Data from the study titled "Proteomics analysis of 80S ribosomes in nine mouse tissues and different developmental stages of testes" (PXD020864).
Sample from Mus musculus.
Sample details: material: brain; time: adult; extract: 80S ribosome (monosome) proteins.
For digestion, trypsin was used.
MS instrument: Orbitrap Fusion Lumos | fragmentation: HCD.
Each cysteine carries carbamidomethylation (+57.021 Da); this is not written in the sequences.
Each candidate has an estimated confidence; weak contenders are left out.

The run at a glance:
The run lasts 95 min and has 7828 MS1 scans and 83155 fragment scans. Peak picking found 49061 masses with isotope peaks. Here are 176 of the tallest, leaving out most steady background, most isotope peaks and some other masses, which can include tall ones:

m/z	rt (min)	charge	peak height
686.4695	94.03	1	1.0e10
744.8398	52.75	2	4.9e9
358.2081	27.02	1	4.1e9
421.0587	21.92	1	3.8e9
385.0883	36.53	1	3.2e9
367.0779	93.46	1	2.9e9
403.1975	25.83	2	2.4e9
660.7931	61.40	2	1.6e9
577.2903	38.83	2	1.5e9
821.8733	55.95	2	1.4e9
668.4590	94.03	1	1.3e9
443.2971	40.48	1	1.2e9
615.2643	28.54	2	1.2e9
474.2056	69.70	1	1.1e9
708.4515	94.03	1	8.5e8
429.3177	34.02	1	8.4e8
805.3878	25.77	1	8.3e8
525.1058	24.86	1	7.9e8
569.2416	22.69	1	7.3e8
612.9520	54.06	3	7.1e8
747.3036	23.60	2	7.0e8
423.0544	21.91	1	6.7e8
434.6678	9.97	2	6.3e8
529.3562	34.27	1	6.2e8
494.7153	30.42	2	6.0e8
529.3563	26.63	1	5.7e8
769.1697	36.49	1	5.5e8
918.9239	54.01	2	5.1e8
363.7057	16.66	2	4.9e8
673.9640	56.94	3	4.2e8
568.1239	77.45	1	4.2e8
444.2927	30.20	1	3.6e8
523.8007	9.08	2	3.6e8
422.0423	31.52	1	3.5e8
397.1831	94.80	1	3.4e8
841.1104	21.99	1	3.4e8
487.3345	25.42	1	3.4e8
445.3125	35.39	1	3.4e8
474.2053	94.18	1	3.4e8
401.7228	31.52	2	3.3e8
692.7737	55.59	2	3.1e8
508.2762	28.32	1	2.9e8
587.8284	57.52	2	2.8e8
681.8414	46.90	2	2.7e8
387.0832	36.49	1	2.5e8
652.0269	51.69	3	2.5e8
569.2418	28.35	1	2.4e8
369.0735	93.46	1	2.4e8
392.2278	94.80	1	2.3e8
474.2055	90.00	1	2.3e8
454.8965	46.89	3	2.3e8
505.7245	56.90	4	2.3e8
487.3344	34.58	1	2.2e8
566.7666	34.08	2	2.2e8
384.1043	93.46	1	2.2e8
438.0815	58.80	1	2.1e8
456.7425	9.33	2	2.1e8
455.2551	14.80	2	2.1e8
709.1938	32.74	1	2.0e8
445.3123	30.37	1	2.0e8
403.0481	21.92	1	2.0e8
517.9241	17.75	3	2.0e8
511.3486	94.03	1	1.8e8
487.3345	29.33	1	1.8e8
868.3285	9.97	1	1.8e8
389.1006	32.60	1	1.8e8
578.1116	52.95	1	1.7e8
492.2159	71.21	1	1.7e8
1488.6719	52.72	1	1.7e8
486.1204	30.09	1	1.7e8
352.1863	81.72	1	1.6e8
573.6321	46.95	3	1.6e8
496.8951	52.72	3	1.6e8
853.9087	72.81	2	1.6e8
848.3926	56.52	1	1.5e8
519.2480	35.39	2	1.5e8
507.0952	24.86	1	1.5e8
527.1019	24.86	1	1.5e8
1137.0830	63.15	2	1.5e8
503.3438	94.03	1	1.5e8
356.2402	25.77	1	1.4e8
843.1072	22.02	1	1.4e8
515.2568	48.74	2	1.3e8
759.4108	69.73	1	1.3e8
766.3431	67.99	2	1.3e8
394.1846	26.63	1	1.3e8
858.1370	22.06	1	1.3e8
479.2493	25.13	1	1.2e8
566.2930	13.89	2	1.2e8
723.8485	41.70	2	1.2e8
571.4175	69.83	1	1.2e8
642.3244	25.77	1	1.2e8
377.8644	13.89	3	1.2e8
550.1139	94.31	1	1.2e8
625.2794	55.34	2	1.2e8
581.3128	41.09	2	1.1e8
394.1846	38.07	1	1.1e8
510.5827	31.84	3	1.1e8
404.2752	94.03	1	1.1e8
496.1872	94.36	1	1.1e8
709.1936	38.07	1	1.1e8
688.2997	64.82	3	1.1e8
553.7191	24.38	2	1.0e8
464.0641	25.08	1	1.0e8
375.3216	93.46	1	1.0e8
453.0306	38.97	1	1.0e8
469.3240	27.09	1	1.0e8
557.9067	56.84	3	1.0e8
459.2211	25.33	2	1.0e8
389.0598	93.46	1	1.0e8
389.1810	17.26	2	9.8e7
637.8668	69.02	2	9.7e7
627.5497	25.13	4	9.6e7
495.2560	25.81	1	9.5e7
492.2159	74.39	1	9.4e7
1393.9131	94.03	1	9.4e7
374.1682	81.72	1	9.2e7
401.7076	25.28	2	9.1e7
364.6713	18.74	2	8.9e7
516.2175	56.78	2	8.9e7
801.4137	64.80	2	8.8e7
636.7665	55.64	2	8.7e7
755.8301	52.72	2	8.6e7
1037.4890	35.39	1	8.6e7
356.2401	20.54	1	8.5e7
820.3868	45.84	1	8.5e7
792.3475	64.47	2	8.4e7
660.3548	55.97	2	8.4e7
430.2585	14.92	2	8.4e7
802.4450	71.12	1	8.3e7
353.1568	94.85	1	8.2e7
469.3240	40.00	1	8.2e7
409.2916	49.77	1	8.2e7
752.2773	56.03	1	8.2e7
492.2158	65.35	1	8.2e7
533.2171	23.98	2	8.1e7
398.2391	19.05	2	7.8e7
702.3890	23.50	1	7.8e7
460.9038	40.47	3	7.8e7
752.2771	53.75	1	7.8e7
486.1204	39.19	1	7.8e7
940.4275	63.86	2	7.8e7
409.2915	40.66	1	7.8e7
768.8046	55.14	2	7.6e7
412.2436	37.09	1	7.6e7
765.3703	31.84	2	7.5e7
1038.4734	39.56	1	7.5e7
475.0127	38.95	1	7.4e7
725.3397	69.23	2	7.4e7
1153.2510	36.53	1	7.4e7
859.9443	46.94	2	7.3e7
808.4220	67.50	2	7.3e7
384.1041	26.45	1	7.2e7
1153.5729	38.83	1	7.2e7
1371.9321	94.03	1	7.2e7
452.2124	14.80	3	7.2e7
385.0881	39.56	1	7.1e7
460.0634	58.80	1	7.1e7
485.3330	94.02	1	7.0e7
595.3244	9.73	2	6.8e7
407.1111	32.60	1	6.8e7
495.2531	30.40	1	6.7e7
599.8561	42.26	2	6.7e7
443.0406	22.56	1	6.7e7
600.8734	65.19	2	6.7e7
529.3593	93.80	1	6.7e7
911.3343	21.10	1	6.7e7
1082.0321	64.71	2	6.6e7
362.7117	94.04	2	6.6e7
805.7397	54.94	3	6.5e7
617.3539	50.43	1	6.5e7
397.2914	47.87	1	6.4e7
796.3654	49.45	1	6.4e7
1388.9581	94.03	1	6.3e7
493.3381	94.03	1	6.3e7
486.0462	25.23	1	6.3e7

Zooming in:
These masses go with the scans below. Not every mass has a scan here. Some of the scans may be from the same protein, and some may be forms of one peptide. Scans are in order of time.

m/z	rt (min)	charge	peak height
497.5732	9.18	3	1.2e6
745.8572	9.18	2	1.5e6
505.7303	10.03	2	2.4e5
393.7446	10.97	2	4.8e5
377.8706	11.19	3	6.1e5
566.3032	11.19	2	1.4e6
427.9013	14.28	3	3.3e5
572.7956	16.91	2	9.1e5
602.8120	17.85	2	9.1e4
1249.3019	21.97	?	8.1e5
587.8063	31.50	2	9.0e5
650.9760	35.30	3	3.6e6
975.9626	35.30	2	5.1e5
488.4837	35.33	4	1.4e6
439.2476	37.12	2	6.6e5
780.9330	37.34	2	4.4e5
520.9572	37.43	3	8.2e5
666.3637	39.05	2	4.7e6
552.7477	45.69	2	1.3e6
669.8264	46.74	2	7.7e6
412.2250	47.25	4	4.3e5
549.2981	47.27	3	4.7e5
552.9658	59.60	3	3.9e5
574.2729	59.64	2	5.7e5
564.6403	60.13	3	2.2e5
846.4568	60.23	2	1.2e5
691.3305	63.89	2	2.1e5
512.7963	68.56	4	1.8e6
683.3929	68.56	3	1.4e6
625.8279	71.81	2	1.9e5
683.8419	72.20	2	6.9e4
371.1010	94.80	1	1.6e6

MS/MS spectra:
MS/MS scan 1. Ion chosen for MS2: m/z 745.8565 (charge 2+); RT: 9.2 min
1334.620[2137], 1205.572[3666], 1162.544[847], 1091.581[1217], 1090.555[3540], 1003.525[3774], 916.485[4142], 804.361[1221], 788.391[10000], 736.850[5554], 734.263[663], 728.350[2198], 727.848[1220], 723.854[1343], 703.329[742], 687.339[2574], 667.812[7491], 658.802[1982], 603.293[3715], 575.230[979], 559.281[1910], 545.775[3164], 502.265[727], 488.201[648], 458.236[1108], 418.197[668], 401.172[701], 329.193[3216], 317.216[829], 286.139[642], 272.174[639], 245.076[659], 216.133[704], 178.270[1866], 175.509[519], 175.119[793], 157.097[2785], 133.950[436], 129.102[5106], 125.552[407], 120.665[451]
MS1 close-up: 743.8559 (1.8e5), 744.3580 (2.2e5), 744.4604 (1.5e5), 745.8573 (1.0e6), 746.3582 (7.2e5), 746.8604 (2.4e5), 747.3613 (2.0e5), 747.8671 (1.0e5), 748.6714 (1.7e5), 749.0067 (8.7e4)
Proposed peptides:
* GVEDSSKTQTEGPR | 99%
From: Proline-rich transmembrane protein 2 (Prrt2, E9PUL5)
Ions assigned: 175.119 is y1+; 272.174 is y2+; 329.193 is y3+; 458.236 is y4+; 559.281 is y5+; 687.339 is y6+; 788.391 is y7+; 916.485 is y8+; 1003.525 is y9+; 502.265 is y9++; 1090.555 is y10+; 545.775 is y10++; 1205.572 is y11+; 603.293 is y11++; 1334.620 is y12+; 667.812 is y12++; 157.097 is b2+; 286.139 is b3+; 401.172 is b4+; 488.201 is b5+; 575.230 is b6+; 703.329 is b7+; 804.361 is b8+; 1162.544 is b11+; 658.802 is b13++; 129.102 is a2+; 736.850 is precursor-H2O++; 216.133 is internal SK; 245.076 is internal ED

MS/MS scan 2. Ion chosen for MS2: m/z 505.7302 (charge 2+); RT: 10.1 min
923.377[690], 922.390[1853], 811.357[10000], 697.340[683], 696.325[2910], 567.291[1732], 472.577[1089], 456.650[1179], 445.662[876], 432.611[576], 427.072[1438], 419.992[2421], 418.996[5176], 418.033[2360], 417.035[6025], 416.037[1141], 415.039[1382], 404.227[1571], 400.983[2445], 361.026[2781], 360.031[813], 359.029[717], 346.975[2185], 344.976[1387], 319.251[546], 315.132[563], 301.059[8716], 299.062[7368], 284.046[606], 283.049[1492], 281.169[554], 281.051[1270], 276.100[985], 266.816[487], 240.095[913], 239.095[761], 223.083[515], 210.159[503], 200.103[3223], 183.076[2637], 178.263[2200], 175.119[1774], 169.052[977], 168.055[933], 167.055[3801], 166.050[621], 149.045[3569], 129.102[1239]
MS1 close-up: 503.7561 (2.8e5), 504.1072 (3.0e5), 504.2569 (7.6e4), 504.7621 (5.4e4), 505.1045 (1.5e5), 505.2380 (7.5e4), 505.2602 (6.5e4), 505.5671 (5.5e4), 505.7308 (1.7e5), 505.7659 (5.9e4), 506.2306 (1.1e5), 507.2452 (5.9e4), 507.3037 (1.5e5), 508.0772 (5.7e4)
Proposed peptides:
* AQDEYTQR | 99%
From: Synaptic vesicle glycoprotein 2C (Sv2c, Q69ZS6)
Ions assigned: 175.119 is y1+; 404.227 is y3+; 567.291 is y4+; 696.325 is y5+; 811.357 is y6+; 200.103 is b2+; 315.132 is b3+; 922.390 is y7-NH3+; 183.076 is b2-NH3+

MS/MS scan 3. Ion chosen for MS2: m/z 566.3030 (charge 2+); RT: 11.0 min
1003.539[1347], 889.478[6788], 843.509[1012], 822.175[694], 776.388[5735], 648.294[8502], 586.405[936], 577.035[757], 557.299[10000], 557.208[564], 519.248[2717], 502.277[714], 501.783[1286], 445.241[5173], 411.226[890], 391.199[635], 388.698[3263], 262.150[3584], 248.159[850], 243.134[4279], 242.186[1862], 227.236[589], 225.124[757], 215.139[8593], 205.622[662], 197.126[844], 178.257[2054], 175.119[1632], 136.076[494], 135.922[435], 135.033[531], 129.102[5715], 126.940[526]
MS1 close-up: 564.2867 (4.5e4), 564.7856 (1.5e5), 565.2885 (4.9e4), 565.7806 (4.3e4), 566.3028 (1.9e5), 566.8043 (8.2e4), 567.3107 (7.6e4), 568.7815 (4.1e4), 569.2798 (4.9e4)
Proposed peptides:
* EILKEQESR | 99%
From: Parkinson disease protein 7 homolog (Park7, Q99LX0)
Ions assigned: 175.119 is y1+; 262.150 is y2+; 391.199 is y3+; 519.248 is y4+; 648.294 is y5+; 776.388 is y6+; 388.698 is y6++; 889.478 is y7+; 445.241 is y7++; 501.783 is y8++; 243.134 is b2+; 225.124 is b2-H2O+; 215.139 is a2+; 557.299 is precursor-H2O++; 242.186 is internal LK

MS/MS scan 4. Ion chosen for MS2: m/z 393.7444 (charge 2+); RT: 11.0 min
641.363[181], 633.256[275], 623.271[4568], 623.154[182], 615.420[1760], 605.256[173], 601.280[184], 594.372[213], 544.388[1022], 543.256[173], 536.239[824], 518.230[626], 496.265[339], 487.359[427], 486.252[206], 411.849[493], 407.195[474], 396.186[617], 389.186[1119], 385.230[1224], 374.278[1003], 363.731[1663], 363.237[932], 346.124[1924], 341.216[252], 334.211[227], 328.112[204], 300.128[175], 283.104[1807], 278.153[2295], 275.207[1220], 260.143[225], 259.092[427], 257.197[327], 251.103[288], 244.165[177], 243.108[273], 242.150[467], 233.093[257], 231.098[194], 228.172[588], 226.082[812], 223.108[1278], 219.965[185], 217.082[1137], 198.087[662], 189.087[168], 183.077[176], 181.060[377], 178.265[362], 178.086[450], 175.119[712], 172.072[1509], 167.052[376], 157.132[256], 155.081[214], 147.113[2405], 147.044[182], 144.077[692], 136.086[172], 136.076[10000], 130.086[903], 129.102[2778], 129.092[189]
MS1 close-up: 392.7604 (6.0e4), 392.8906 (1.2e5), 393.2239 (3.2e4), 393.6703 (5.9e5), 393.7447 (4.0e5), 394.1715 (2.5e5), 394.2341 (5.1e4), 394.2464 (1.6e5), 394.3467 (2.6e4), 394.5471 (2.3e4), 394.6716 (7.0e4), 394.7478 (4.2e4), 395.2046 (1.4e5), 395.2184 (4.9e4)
Proposed peptides:
* [Carbamyl]-QAGLVKK | 75%
* another sequence or form | 25%
From: V-type proton ATPase subunit B, brain isoform (Atp6v1b2, P62814) (or a close relative), if the peptide is right
Ions assigned: 147.113 is y1+; 275.207 is y2+; 374.278 is y3+; 487.359 is y4+; 544.388 is y5+; 615.420 is y6+; 172.072 is b1+; 243.108 is b2+; 300.128 is b3+; 129.102 is y1-H2O+; 130.086 is y1-NH3+; 257.197 is y2-H2O+; 226.082 is b2-NH3+; 283.104 is b3-NH3+; 396.186 is b4-NH3+; 144.077 is a1+; 385.230 is precursor-NH3++; 242.150 is internal AGL; 341.216 is internal AGLV

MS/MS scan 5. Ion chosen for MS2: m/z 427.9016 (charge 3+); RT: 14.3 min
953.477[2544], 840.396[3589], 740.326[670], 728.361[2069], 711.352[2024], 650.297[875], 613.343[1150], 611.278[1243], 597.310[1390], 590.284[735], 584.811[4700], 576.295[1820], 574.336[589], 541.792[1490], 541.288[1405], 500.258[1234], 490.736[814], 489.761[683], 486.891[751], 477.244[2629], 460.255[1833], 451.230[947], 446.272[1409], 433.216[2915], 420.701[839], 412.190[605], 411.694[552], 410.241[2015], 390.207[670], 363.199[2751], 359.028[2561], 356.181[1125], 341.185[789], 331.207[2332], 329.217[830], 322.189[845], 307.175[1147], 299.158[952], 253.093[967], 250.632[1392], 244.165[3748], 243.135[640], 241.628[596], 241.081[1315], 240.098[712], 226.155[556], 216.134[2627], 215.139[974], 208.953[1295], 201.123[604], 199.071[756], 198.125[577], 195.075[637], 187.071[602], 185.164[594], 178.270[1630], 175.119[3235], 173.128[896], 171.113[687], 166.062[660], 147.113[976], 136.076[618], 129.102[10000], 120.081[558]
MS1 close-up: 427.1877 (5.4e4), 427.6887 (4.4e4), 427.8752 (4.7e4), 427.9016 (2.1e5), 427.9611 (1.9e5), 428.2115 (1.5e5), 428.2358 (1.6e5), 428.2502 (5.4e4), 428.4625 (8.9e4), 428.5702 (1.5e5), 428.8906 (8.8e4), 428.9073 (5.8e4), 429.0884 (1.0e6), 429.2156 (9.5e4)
Proposed peptides:
* ISKIENHEGVR | 99%
From: Pyruvate kinase PKM (Pkm, P52480)
Ions assigned: 175.119 is y1+; 331.207 is y3+; 460.255 is y4+; 597.310 is y5+; 299.158 is y5++; 711.352 is y6+; 356.181 is y6++; 840.396 is y7+; 420.701 is y7++; 953.477 is y8+; 477.244 is y8++; 541.288 is y9++; 584.811 is y10++; 390.207 is y10+++; 201.123 is b2+; 329.217 is b3+; 411.694 is y7-H2O++; 412.190 is y7-NH3++; 576.295 is y10-NH3++; 173.128 is a2+; 541.792 is y9++ 13C

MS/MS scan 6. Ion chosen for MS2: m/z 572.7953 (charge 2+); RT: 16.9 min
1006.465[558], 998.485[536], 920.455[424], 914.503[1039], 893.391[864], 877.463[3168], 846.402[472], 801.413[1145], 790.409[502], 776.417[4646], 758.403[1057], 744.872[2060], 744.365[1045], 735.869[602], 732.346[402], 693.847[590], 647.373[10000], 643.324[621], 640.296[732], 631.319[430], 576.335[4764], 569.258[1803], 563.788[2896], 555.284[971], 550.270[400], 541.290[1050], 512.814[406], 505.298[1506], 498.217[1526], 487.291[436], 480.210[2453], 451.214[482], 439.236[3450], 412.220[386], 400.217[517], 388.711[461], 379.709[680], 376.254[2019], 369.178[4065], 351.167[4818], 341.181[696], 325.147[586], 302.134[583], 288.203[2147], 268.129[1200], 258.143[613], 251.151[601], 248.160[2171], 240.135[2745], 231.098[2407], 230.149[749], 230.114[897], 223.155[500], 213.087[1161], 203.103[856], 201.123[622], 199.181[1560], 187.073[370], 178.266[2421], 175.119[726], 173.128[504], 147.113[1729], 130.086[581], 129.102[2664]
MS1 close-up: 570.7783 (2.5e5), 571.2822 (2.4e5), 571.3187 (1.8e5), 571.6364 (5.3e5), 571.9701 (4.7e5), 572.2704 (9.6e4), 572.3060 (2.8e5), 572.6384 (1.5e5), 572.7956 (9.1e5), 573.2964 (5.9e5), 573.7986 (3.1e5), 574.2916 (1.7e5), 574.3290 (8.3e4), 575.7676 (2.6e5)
Proposed peptides:
* [Gln->pyro-Glu]-QGVTEAAEKTK | 99%
From: Beta-synuclein (Sncb, Q91ZZ3) (or a close relative)
Ions assigned: 147.113 is y1+; 248.160 is y2+; 376.254 is y3+; 505.298 is y4+; 576.335 is y5+; 647.373 is y6+; 776.417 is y7+; 388.711 is y7++; 877.463 is y8+; 439.236 is y8++; 268.129 is b3+; 369.178 is b4+; 498.217 is b5+; 569.258 is b6+; 640.296 is b7+; 998.485 is b10+; 129.102 is y1-H2O+; 130.086 is y1-NH3+; 230.149 is y2-H2O+; 487.291 is y4-H2O+; 758.403 is y7-H2O+; 379.709 is y7-H2O++; 351.167 is b4-H2O+; 480.210 is b5-H2O+; 240.135 is a3+; 341.181 is a4+; 563.788 is precursor-H2O++; 173.128 is internal VT-CO; 201.123 is internal VT; 203.103 is internal TE-CO; 213.087 is internal TE-H2O; 231.098 is internal TE; 258.143 is internal EK; 302.134 is internal TEA; 400.217 is internal AAEK

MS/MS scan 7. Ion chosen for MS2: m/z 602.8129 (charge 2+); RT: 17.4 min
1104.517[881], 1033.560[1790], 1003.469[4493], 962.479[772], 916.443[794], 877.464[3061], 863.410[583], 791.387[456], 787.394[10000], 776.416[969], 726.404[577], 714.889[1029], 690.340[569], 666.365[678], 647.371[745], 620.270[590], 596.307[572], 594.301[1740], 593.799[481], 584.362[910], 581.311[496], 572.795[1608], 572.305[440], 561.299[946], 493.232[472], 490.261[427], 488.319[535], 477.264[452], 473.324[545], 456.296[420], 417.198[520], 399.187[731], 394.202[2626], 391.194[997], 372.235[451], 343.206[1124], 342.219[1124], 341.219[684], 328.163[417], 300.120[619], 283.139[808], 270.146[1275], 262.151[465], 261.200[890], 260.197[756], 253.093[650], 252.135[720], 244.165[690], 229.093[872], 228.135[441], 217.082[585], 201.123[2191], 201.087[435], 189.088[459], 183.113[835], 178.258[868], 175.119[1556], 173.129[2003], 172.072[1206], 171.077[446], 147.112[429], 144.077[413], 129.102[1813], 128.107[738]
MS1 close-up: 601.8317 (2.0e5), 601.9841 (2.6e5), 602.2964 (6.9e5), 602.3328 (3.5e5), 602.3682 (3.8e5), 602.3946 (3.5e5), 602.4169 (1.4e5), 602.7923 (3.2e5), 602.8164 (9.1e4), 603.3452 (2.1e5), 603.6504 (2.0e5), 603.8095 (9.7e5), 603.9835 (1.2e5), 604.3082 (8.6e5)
Relative to scan 6, this peptide measures about 60.04 Da heavier. Recurring here: that scan's y1+, y6+, y7+ and y8+. Moved by the same mass: that scan's b3+ to 328.163.
Proposed peptides:
* [Carbamyl]-QGVTEAAEKTK | 90%
From: Beta-synuclein (Sncb, Q91ZZ3) (or a close relative)
Ions assigned: 147.112 is y1+; 647.371 is y6+; 776.416 is y7+; 877.464 is y8+; 1033.560 is y10+; 172.072 is b1+; 229.093 is b2+; 328.163 is b3+; 129.102 is y1-H2O+; 144.077 is a1+; 594.301 is precursor-NH3++

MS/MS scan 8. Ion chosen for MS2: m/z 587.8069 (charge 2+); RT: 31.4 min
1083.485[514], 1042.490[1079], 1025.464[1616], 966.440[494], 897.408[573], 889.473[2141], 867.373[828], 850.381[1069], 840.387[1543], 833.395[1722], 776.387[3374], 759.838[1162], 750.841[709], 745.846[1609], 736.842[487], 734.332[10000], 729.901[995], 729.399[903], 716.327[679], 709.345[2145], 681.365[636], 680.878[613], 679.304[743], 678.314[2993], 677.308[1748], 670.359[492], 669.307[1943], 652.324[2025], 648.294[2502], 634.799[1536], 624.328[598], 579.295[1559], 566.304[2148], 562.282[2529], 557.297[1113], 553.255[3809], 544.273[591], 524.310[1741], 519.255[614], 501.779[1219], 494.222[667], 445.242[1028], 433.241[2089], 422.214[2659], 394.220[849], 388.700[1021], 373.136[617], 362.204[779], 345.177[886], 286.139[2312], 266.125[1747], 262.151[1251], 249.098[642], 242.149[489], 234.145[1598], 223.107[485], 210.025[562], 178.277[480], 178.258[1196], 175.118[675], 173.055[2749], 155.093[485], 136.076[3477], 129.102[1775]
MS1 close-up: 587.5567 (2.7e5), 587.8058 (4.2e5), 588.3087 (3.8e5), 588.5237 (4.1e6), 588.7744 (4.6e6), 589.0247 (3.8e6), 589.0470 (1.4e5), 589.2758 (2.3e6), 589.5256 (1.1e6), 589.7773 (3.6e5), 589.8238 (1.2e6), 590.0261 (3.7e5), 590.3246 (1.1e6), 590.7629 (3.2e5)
Against scan 3, the neutral mass is about 43.01 Da heavier. Shared peaks include scan 3's y2+, y4+, y5+, y6+, y6++, y7+, y7++ and y8++. Moved by the same mass: scan 3's b2+ to 286.139.
Proposed peptides:
* [Carbamyl]-EILKEQESR | 85%
* another sequence or form | 15%
From: Parkinson disease protein 7 homolog (Park7, Q99LX0)
Ions assigned: 175.118 is y1+; 262.151 is y2+; 519.255 is y4+; 648.294 is y5+; 776.387 is y6+; 388.700 is y6++; 889.473 is y7+; 445.242 is y7++; 501.779 is y8++; 173.055 is b1+; 286.139 is b2+; 579.295 is precursor-NH3++

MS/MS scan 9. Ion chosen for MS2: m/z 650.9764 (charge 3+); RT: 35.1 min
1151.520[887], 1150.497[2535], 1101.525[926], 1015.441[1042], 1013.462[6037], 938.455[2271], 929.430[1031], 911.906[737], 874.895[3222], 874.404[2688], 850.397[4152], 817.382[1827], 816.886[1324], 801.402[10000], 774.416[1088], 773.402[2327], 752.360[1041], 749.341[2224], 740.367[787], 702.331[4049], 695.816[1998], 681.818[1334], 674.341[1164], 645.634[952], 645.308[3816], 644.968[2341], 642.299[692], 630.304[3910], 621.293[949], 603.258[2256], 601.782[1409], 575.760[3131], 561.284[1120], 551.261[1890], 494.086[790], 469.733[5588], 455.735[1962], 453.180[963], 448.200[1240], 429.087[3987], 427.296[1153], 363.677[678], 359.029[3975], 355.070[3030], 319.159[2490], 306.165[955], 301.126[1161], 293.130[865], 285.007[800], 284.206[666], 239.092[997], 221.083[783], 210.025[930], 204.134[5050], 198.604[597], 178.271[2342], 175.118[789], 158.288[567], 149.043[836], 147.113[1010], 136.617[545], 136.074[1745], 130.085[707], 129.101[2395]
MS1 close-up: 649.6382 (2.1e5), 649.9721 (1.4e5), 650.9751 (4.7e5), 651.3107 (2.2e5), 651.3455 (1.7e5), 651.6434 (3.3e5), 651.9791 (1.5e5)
Proposed peptides:
* RGQTCVVHYTGMLEDGK | 99%
From: Peptidyl-prolyl cis-trans isomerase FKBP1A (Fkbp1a, P26883)
Ions assigned: 147.113 is y1+; 204.134 is y2+; 319.159 is y3+; 448.200 is y4+; 561.284 is y5+; 749.341 is y7+; 850.397 is y8+; 1013.462 is y9+; 1150.497 is y10+; 575.760 is y10++; 603.258 is b5+; 702.331 is b6+; 801.402 is b7+; 938.455 is b8+; 469.733 is b8++; 1101.525 is b9+; 551.261 is b9++; 601.782 is b10++; 630.304 is b11++; 695.816 is b12++; 752.360 is b13++; 816.886 is b14++; 874.404 is b15++; 129.101 is y1-H2O+; 130.085 is y1-NH3+; 293.130 is b5-H2O++; 621.293 is b11-H2O++; 674.341 is a6+; 773.402 is a7+; 644.968 is precursor-H2O+++; 645.308 is precursor-NH3+++; 301.126 is internal HY; 453.180 is internal YTGM; 136.074 is imm Y; 817.382 is b14++ 13C

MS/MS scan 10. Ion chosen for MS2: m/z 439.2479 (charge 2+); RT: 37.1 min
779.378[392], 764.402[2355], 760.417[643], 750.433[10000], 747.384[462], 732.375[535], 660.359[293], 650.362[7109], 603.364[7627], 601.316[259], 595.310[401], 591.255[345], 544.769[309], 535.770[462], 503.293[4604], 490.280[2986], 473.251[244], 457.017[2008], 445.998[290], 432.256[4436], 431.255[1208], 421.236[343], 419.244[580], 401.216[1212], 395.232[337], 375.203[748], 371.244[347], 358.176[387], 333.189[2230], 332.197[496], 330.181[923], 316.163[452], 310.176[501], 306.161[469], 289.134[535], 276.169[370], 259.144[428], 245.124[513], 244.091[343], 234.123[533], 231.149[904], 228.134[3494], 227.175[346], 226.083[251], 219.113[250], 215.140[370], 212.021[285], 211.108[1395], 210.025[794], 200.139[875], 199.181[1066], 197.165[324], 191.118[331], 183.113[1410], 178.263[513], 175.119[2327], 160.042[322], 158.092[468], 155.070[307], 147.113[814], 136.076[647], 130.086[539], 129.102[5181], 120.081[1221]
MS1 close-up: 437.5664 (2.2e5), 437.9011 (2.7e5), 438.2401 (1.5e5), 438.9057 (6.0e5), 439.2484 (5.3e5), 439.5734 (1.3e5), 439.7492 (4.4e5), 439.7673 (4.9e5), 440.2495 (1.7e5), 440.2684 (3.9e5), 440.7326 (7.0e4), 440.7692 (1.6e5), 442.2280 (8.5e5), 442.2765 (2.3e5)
Proposed peptides:
* LNFAVASR | 99%
From: Protein disulfide-isomerase A3 (Pdia3, P27773)
Ions assigned: 175.119 is y1+; 333.189 is y3+; 432.256 is y4+; 503.293 is y5+; 650.362 is y6+; 764.402 is y7+; 228.134 is b2+; 375.203 is b3+; 158.092 is y1-NH3+; 245.124 is y2-NH3+; 316.163 is y3-NH3+; 747.384 is y7-NH3+; 211.108 is b2-NH3+; 358.176 is b3-NH3+; 200.139 is a2+; 120.081 is imm F

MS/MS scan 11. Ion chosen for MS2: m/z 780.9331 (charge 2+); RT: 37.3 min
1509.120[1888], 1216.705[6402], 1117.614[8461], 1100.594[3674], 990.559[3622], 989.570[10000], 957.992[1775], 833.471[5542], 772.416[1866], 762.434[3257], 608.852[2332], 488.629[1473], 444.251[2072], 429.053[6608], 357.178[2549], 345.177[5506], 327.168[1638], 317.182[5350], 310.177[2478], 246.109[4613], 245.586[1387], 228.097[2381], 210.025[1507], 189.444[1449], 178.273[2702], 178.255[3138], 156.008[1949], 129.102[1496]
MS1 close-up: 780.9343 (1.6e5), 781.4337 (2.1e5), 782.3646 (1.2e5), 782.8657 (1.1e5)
Proposed peptides:
* TSGVVQGVASVAEKTK | 90%
From: Beta-synuclein (Sncb, Q91ZZ3)
Ions assigned: 762.434 is y7+; 833.471 is y8+; 989.570 is y10+; 1117.614 is y11+; 1216.705 is y12+; 608.852 is y12++; 246.109 is b3+; 345.177 is b4+; 444.251 is b5+; 129.102 is y1-H2O+; 1100.594 is y11-NH3+; 228.097 is b3-H2O+; 327.168 is b4-H2O+; 317.182 is a4+; 772.416 is precursor-NH3++

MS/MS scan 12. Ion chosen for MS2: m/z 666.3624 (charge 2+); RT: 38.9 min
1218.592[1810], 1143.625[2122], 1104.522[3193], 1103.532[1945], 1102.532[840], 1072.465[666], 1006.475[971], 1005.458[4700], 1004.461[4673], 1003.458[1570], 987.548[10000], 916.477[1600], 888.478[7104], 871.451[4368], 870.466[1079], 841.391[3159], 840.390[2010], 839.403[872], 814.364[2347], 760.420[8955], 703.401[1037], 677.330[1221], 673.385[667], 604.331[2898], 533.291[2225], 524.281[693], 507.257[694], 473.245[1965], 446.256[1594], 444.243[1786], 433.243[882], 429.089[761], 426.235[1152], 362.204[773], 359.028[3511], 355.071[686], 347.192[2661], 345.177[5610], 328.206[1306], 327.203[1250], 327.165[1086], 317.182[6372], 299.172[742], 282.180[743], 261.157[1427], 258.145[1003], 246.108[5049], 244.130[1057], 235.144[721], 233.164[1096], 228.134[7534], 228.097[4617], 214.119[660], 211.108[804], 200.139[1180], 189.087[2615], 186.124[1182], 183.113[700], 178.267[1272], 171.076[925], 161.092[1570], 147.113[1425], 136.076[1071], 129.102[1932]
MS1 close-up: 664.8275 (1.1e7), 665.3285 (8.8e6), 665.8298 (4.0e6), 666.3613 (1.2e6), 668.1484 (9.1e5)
Against scan 11, the neutral mass is about 229.14 Da lighter. Shared peaks include that scan's b3+, b4+ and b5+. Moved by the same mass: scan 11's y7+ to 533.291 (y5+ here), y8+ to 604.331 (y6+ here), y10+ to 760.420 (y8+ here), y11+ to 888.478 (y9+ here), y12+ to 987.548 (y10+ here).
Proposed peptides:
* TSGVVQGVASVAEK | 99%
From: Beta-synuclein (Sncb, Q91ZZ3)
Ions assigned: 147.113 is y1+; 347.192 is y3+; 446.256 is y4+; 533.291 is y5+; 604.331 is y6+; 703.401 is y7+; 760.420 is y8+; 888.478 is y9+; 987.548 is y10+; 1143.625 is y12+; 189.087 is b2+; 246.108 is b3+; 345.177 is b4+; 444.243 is b5+; 129.102 is y1-H2O+; 258.145 is y2-H2O+; 870.466 is y9-H2O+; 871.451 is y9-NH3+; 171.076 is b2-H2O+; 228.097 is b3-H2O+; 327.165 is b4-H2O+; 426.235 is b5-H2O+; 161.092 is a2+; 317.182 is a4+; 244.130 is internal SGV
Probable co-eluting peptide: INVYYNEATGGK/2 at m/z 664.83, with 228.134 is b2+; 261.157 is y3+; 327.203 is b3+; 362.204 is y4+; 433.243 is y5+

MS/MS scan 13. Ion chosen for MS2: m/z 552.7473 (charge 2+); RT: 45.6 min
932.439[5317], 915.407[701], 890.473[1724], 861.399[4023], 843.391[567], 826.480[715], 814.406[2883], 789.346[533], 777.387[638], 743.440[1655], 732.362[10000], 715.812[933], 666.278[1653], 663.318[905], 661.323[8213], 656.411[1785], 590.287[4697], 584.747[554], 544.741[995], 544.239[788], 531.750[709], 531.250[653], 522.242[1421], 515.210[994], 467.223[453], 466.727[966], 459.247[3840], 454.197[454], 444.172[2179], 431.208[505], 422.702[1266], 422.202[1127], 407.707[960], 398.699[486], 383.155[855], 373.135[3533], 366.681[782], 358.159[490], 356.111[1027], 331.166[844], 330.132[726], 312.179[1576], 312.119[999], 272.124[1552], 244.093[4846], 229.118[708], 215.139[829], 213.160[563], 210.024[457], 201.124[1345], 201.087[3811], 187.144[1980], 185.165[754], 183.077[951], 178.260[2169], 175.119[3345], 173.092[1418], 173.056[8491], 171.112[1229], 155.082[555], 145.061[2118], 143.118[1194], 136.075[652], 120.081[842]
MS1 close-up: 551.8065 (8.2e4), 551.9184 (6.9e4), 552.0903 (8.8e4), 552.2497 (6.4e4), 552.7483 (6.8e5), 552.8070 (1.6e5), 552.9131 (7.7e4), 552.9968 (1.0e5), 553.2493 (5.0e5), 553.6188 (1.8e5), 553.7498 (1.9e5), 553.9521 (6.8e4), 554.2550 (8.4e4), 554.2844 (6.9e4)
Proposed peptides:
* [Carbamyl]-EAEAAMFHR | 90%
From: a variant or close relative of Pyruvate kinase PKM (Pkm, P52480)
Ions assigned: 175.119 is y1+; 312.179 is y2+; 459.247 is y3+; 590.287 is y4+; 661.323 is y5+; 331.166 is y5++; 732.362 is y6+; 366.681 is y6++; 861.399 is y7+; 431.208 is y7++; 932.439 is y8+; 466.727 is y8++; 173.056 is b1+; 244.093 is b2+; 373.135 is b3+; 444.172 is b4+; 515.210 is b5+; 843.391 is y7-H2O+; 422.202 is y7-H2O++; 915.407 is y8-NH3+; 145.061 is a1+; 544.239 is precursor-NH3++; 173.092 is internal AE-CO; 183.077 is internal AE-H2O; 201.087 is internal AE; 272.124 is internal AEA; 120.081 is imm F; 544.741 is precursor-NH3++ 13C

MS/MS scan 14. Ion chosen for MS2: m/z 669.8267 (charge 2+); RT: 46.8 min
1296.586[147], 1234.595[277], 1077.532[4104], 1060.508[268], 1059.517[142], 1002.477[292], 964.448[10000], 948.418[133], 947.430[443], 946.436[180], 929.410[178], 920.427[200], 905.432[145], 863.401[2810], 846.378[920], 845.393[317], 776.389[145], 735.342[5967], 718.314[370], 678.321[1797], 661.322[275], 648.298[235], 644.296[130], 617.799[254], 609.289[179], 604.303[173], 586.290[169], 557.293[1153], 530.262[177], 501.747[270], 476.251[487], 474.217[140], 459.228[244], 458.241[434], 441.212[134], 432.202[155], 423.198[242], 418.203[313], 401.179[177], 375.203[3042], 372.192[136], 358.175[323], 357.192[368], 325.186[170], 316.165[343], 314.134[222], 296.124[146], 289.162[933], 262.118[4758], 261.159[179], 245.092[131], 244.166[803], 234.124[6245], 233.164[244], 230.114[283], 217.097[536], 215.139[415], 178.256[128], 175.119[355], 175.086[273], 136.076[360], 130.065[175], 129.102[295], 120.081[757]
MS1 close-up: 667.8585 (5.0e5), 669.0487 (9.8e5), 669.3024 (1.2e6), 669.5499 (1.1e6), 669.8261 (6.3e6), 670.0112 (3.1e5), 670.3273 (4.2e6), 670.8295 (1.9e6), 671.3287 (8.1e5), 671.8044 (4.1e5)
Proposed peptides:
* NFITQGPYENR | 99%
From: V-type proton ATPase subunit B, brain isoform (Atp6v1b2, P62814) (or a close relative)
Ions assigned: 175.119 is y1+; 289.162 is y2+; 418.203 is y3+; 678.321 is y5+; 735.342 is y6+; 863.401 is y7+; 432.202 is y7++; 964.448 is y8+; 1077.532 is y9+; 262.118 is b2+; 375.203 is b3+; 476.251 is b4+; 604.303 is b5+; 401.179 is y3-NH3+; 718.314 is y6-NH3+; 845.393 is y7-H2O+; 846.378 is y7-NH3+; 423.198 is y7-H2O++; 946.436 is y8-H2O+; 947.430 is y8-NH3+; 474.217 is y8-NH3++; 1059.517 is y9-H2O+; 1060.508 is y9-NH3+; 530.262 is y9-H2O++; 245.092 is b2-NH3+; 357.192 is b3-H2O+; 358.175 is b3-NH3+; 458.241 is b4-H2O+; 459.228 is b4-NH3+; 234.124 is a2+; 215.139 is internal IT; 230.114 is internal TQ; 233.164 is internal FI-CO; 261.159 is internal FI; 120.081 is imm F; 136.076 is imm Y

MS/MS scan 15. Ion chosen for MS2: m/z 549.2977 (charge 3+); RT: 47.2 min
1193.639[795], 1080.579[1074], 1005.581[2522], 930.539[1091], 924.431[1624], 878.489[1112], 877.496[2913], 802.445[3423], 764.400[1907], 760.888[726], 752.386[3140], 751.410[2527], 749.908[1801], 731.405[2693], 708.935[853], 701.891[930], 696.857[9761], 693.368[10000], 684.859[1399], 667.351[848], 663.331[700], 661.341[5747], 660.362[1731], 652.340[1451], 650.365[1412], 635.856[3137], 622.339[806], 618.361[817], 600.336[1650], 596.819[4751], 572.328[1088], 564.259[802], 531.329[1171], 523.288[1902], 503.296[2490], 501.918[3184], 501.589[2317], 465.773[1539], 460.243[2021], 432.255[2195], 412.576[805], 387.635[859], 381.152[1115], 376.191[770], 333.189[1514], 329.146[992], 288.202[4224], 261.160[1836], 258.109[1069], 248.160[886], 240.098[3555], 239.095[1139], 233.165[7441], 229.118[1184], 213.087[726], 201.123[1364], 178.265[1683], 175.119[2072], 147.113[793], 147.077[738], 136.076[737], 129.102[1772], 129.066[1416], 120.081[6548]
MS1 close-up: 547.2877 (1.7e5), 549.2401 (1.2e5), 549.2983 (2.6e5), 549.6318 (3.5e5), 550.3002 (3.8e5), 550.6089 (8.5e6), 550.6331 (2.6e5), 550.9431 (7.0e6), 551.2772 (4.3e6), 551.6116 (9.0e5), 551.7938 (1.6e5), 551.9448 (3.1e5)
Compared with scan 10, this peptide measures about 768.39 Da heavier. Recurring here: that scan's y1+, y3+, y4+, y5+, y6+ and y7+.
Proposed peptides:
* FLDAGHKLNFAVASR | 99%
From: Protein disulfide-isomerase A3 (Pdia3, P27773)
Ions assigned: 175.119 is y1+; 333.189 is y3+; 432.255 is y4+; 503.296 is y5+; 650.365 is y6+; 764.400 is y7+; 877.496 is y8+; 1005.581 is y9+; 600.336 is y11++; 635.856 is y12++; 693.368 is y13++; 749.908 is y14++; 261.160 is b2+; 376.191 is b3+; 684.859 is y13-NH3++; 752.386 is b7-NH3+; 233.165 is a2+; 381.152 is internal DAGH; 120.081 is imm F

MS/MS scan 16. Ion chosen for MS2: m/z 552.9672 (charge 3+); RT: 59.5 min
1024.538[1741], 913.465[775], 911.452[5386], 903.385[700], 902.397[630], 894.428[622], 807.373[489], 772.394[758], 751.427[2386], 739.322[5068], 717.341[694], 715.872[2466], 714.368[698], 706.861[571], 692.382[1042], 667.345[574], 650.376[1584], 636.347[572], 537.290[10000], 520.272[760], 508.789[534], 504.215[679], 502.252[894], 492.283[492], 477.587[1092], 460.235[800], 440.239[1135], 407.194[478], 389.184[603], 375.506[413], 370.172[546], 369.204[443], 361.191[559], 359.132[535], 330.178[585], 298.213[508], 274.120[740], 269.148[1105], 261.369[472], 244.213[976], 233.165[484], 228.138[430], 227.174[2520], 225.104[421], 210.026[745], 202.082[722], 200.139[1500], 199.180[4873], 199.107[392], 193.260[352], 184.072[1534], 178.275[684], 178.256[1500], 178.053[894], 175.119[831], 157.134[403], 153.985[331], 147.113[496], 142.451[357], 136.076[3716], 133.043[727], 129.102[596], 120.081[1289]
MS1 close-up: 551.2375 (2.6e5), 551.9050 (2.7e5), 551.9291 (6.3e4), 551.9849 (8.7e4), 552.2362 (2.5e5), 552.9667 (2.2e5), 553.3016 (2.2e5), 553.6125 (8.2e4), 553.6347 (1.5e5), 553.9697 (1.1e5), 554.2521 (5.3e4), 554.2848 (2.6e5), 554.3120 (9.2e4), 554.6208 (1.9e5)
Proposed peptides:
* ILATSFICTLPAGHR | 99%
From: Methionine--tRNA ligase, cytoplasmic (Mars1, Q68FL6)
Ions assigned: 175.119 is y1+; 369.204 is y3+; 440.239 is y4+; 537.290 is y5+; 269.148 is y5++; 650.376 is y6+; 751.427 is y7+; 911.452 is y8+; 1024.538 is y9+; 715.872 is y13++; 772.394 is y14++; 227.174 is b2+; 298.213 is b3+; 520.272 is y5-NH3+; 894.428 is y8-NH3+; 706.861 is y13-H2O++; 199.180 is a2+; 274.120 is internal IC; 407.194 is internal ATSF; 120.081 is imm F; 133.043 is imm C(cam)

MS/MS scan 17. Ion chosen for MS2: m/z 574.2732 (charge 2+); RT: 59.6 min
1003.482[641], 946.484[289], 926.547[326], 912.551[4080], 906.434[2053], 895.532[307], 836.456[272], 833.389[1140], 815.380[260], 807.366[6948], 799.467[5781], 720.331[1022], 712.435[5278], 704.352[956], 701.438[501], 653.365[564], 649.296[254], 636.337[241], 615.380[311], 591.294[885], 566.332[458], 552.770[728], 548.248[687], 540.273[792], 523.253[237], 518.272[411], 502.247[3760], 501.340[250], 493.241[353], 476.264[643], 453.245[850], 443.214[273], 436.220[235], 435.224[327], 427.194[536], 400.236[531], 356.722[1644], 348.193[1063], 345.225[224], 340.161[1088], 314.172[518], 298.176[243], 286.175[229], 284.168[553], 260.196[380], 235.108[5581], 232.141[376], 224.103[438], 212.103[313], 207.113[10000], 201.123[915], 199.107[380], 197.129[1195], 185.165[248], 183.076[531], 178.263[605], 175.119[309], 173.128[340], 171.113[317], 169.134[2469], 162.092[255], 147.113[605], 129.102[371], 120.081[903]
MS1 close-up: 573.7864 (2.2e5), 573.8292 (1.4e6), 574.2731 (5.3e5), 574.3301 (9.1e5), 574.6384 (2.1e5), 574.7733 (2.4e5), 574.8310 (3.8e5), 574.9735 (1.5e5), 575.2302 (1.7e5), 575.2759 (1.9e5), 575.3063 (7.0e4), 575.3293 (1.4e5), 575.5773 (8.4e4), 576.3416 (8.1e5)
Proposed peptides:
* [Carbamyl]-TPVSEDMLGR | 90%
From: V-type proton ATPase subunit B, brain isoform (Atp6v1b2, P62814) (or a close relative)
Ions assigned: 175.119 is y1+; 232.141 is y2+; 345.225 is y3+; 476.264 is y4+; 591.294 is y5+; 720.331 is y6+; 807.366 is y7+; 906.434 is y8+; 1003.482 is y9+; 502.247 is y9++; 493.241 is y9-H2O++; 224.103 is b2-H2O+

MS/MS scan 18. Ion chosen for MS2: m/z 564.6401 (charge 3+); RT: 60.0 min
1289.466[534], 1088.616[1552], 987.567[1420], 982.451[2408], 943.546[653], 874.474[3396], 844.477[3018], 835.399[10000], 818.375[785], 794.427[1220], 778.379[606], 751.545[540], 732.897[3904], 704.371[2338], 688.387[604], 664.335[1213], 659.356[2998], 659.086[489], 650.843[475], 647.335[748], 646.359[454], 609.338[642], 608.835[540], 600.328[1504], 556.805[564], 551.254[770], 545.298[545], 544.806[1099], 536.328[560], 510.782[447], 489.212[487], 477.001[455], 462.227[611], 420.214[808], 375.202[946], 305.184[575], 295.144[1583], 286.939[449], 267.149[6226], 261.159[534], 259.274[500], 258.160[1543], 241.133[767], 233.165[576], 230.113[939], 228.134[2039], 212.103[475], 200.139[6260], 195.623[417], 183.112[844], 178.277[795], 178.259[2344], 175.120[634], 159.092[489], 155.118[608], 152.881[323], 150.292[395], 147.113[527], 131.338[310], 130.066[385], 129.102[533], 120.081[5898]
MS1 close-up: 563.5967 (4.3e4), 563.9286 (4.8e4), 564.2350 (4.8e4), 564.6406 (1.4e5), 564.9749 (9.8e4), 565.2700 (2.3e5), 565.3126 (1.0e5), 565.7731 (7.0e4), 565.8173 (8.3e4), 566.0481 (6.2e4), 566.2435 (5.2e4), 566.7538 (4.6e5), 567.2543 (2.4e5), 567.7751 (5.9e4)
Proposed peptides:
* NLFTQTLGLGSQKER | 99%
From: NAD-dependent protein deacetylase sirtuin-2 (Sirt2, Q8VDQ8)
Ions assigned: 175.120 is y1+; 647.335 is y5+; 704.371 is y6+; 874.474 is y8+; 987.567 is y9+; 1088.616 is y10+; 544.806 is y10++; 608.835 is y11++; 659.356 is y12++; 732.897 is y13++; 228.134 is b2+; 375.202 is b3+; 600.328 is y11-NH3++; 650.843 is y12-NH3++; 200.139 is a2+; 212.103 is internal TQ-H2O; 230.113 is internal TQ; 233.165 is internal LF-CO; 261.159 is internal LF; 120.081 is imm F; 609.338 is y11++ 13C
Probable co-eluting peptide: FFGNLMDASK/2 at m/z 565.27, with 147.113 is y1+; 295.144 is b2+; 305.184 is y3+; 664.335 is y6+; 778.379 is y7+; 835.399 is y8+

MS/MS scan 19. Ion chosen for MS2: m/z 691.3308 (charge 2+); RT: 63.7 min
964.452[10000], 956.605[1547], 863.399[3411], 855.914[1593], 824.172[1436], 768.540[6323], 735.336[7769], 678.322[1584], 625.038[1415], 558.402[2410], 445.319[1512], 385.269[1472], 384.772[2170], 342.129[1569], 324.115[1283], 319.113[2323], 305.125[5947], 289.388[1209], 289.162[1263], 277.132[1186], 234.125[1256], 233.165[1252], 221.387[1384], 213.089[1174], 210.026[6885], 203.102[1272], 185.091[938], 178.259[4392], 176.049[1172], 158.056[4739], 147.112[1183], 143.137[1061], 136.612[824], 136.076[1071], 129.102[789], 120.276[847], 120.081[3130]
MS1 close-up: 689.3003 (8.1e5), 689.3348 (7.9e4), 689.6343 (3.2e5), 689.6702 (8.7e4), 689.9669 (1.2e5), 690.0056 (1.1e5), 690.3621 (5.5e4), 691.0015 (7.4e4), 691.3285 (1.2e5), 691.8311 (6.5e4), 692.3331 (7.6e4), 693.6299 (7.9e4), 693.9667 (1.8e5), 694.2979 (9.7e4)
Against scan 14, this peptide measures about 43.01 Da heavier. The peaks in common include scan 14's y2+, y5+, y6+ and y7+. Moved by the same mass: scan 14's b2+ to 305.125.
Proposed peptides:
* [Carbamyl]-NFITQGPYENR | 90%
From: V-type proton ATPase subunit B, brain isoform (Atp6v1b2, P62814) (or a close relative)
Ions assigned: 289.162 is y2+; 678.322 is y5+; 735.336 is y6+; 863.399 is y7+; 158.056 is b1+; 305.125 is b2+; 964.452 is b8+; 277.132 is a2+; 120.081 is imm F; 136.076 is imm Y

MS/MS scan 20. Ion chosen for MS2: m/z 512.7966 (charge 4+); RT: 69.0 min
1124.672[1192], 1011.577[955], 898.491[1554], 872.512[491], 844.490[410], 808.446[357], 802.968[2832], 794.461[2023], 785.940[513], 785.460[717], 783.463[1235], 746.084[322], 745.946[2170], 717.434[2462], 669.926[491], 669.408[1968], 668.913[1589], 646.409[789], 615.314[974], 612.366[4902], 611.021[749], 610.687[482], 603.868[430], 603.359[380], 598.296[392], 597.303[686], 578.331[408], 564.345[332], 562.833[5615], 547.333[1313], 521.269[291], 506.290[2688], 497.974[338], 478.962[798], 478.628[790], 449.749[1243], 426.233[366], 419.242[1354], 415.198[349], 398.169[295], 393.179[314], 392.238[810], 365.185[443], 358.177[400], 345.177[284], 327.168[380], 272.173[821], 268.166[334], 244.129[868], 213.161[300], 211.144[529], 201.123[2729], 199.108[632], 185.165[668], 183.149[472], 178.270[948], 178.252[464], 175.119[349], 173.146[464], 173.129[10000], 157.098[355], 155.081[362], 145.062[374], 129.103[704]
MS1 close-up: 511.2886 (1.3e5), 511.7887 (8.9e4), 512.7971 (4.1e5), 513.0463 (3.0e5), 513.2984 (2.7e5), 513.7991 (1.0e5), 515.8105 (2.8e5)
Proposed peptides:
* TVSGVNGPLVILDHVKFPR | 99%
From: V-type proton ATPase subunit B, brain isoform (Atp6v1b2, P62814)
Ions assigned: 175.119 is y1+; 272.173 is y2+; 419.242 is y3+; 547.333 is y4+; 646.409 is y5+; 783.463 is y6+; 392.238 is y6++; 898.491 is y7+; 449.749 is y7++; 1011.577 is y8+; 506.290 is y8++; 1124.672 is y9+; 562.833 is y9++; 612.366 is y10++; 668.913 is y11++; 717.434 is y12++; 478.628 is y12+++; 745.946 is y13++; 802.968 is y14++; 201.123 is b2+; 345.177 is b4+; 615.314 is b7+; 603.359 is y10-H2O++; 794.461 is y14-NH3++; 872.512 is y16-NH3++; 327.168 is b4-H2O+; 426.233 is b5-H2O+; 597.303 is b7-H2O+; 173.129 is a2+; 129.103 is internal GV-CO; 145.062 is internal SG; 155.081 is internal GP; 157.098 is internal GV; 183.149 is internal PL-CO; 185.165 is internal LV-CO; 211.144 is internal PL; 213.161 is internal LV; 244.129 is internal VSG; 268.166 is internal GPL; 478.962 is y12+++ 13C; 669.408 is y11++ 13C

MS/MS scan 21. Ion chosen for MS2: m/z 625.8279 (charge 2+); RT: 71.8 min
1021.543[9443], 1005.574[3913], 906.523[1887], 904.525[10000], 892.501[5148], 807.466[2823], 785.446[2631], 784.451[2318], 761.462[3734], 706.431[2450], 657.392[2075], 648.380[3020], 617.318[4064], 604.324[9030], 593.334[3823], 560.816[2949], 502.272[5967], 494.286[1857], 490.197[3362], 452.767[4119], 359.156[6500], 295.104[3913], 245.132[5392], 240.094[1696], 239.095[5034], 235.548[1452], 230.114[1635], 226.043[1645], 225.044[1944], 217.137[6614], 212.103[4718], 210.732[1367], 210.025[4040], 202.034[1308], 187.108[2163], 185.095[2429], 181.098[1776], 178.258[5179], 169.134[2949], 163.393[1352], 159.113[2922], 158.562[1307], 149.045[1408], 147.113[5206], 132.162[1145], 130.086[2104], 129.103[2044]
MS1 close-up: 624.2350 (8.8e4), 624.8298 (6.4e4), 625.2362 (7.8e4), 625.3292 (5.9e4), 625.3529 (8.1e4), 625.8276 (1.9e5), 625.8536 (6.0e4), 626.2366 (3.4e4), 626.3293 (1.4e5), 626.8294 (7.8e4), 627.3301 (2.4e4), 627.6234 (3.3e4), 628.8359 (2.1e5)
Proposed peptides:
* [Carbamyl]-SVEMLKEMIK | 90%
From: Pyruvate kinase PKM (Pkm, P52480)
Ions assigned: 147.113 is y1+; 648.380 is y5+; 761.462 is y6+; 892.501 is y7+; 1021.543 is y8+; 230.114 is b2+; 359.156 is b3+; 490.197 is b4+; 129.103 is y1-H2O+; 130.086 is y1-NH3+; 502.272 is y4-H2O+; 212.103 is b2-H2O+; 617.318 is precursor-NH3++

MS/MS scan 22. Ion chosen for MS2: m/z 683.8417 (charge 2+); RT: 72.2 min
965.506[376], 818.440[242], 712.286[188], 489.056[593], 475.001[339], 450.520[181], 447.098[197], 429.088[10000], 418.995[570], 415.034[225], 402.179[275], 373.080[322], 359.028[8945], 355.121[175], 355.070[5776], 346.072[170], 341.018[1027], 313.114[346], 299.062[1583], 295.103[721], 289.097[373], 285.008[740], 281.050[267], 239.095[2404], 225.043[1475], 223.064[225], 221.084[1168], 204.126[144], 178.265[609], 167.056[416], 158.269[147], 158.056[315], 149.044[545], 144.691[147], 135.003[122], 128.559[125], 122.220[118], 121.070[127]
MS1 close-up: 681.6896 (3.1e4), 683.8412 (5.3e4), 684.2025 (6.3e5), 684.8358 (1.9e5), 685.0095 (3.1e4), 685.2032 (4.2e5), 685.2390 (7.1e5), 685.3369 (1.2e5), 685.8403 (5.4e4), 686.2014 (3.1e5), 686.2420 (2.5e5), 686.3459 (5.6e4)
Proposed peptides:
* [Carbamyl]-NMLFSGTNIAAGK | 40%
* another sequence or form | 60%
From: Sarcoplasmic/endoplasmic reticulum calcium ATPase 2 (Atp2a2, O55143) (or a close relative), if the peptide is right
Ions assigned: 818.440 is y9+; 965.506 is y10+; 158.056 is b1+; 289.097 is b2+; 402.179 is b3+

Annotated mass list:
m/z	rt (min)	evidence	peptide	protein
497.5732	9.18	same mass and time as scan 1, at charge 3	GVEDSSKTQTEGPR	Prrt2
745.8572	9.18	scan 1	GVEDSSKTQTEGPR	Prrt2
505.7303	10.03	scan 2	AQDEYTQR	Sv2c
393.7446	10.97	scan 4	[Carbamyl]-QAGLVKK (uncertain)	Atp6v1b2 (or a close relative), if the peptide is right
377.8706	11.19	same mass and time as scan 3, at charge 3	EILKEQESR	Park7
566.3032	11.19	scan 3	EILKEQESR	Park7
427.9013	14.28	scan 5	ISKIENHEGVR	Pkm
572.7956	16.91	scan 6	[Gln->pyro-Glu]-QGVTEAAEKTK	Sncb (or a close relative)
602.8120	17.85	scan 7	[Carbamyl]-QGVTEAAEKTK	Sncb (or a close relative)
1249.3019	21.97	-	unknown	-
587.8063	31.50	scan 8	[Carbamyl]-EILKEQESR	Park7
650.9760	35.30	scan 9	RGQTCVVHYTGMLEDGK	Fkbp1a
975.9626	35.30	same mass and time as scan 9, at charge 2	RGQTCVVHYTGMLEDGK	Fkbp1a
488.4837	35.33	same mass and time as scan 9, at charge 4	RGQTCVVHYTGMLEDGK	Fkbp1a
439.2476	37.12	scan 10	LNFAVASR	Pdia3
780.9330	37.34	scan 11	TSGVVQGVASVAEKTK	Sncb
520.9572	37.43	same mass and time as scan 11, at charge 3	TSGVVQGVASVAEKTK	Sncb
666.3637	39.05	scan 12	TSGVVQGVASVAEK	Sncb
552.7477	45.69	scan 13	[Carbamyl]-EAEAAMFHR	a variant or close relative of Pkm
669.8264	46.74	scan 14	NFITQGPYENR	Atp6v1b2 (or a close relative)
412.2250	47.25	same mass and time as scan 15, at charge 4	FLDAGHKLNFAVASR	Pdia3
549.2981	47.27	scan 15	FLDAGHKLNFAVASR	Pdia3
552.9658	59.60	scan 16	ILATSFICTLPAGHR	Mars1
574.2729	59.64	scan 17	[Carbamyl]-TPVSEDMLGR	Atp6v1b2 (or a close relative)
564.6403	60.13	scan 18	NLFTQTLGLGSQKER	Sirt2
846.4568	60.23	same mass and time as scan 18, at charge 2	NLFTQTLGLGSQKER	Sirt2
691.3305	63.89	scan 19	[Carbamyl]-NFITQGPYENR	Atp6v1b2 (or a close relative)
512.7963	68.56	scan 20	TVSGVNGPLVILDHVKFPR	Atp6v1b2
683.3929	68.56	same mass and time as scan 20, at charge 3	TVSGVNGPLVILDHVKFPR	Atp6v1b2
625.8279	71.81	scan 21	[Carbamyl]-SVEMLKEMIK	Pkm
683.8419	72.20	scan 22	[Carbamyl]-NMLFSGTNIAAGK (only a guess)	Atp2a2 (or a close relative), if the peptide is right
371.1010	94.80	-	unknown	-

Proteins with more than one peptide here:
- Scans 5, 13 and 21: 3 peptides of Pyruvate kinase PKM (Pkm, P52480) or of its close relatives.
- Scans 6, 7, 11 and 12: 3 peptides of Beta-synuclein (Sncb, Q91ZZ3). These scans cover residues 24-34 and 44-59 of its 133 residues. 1 of the peptides could also come from a close relative.
- Scans 10 and 15: 2 peptides of Protein disulfide-isomerase A3 (Pdia3, P27773). These scans cover residues 290-304 of its 505 residues.
- Scans 14, 17, 19 and 20: 3 peptides of V-type proton ATPase subunit B, brain isoform (Atp6v1b2, P62814). These scans cover residues 49-67, 121-130 and 461-471 of its 511 residues. 2 of the peptides could also come from a close relative. Scan 4 may belong here too.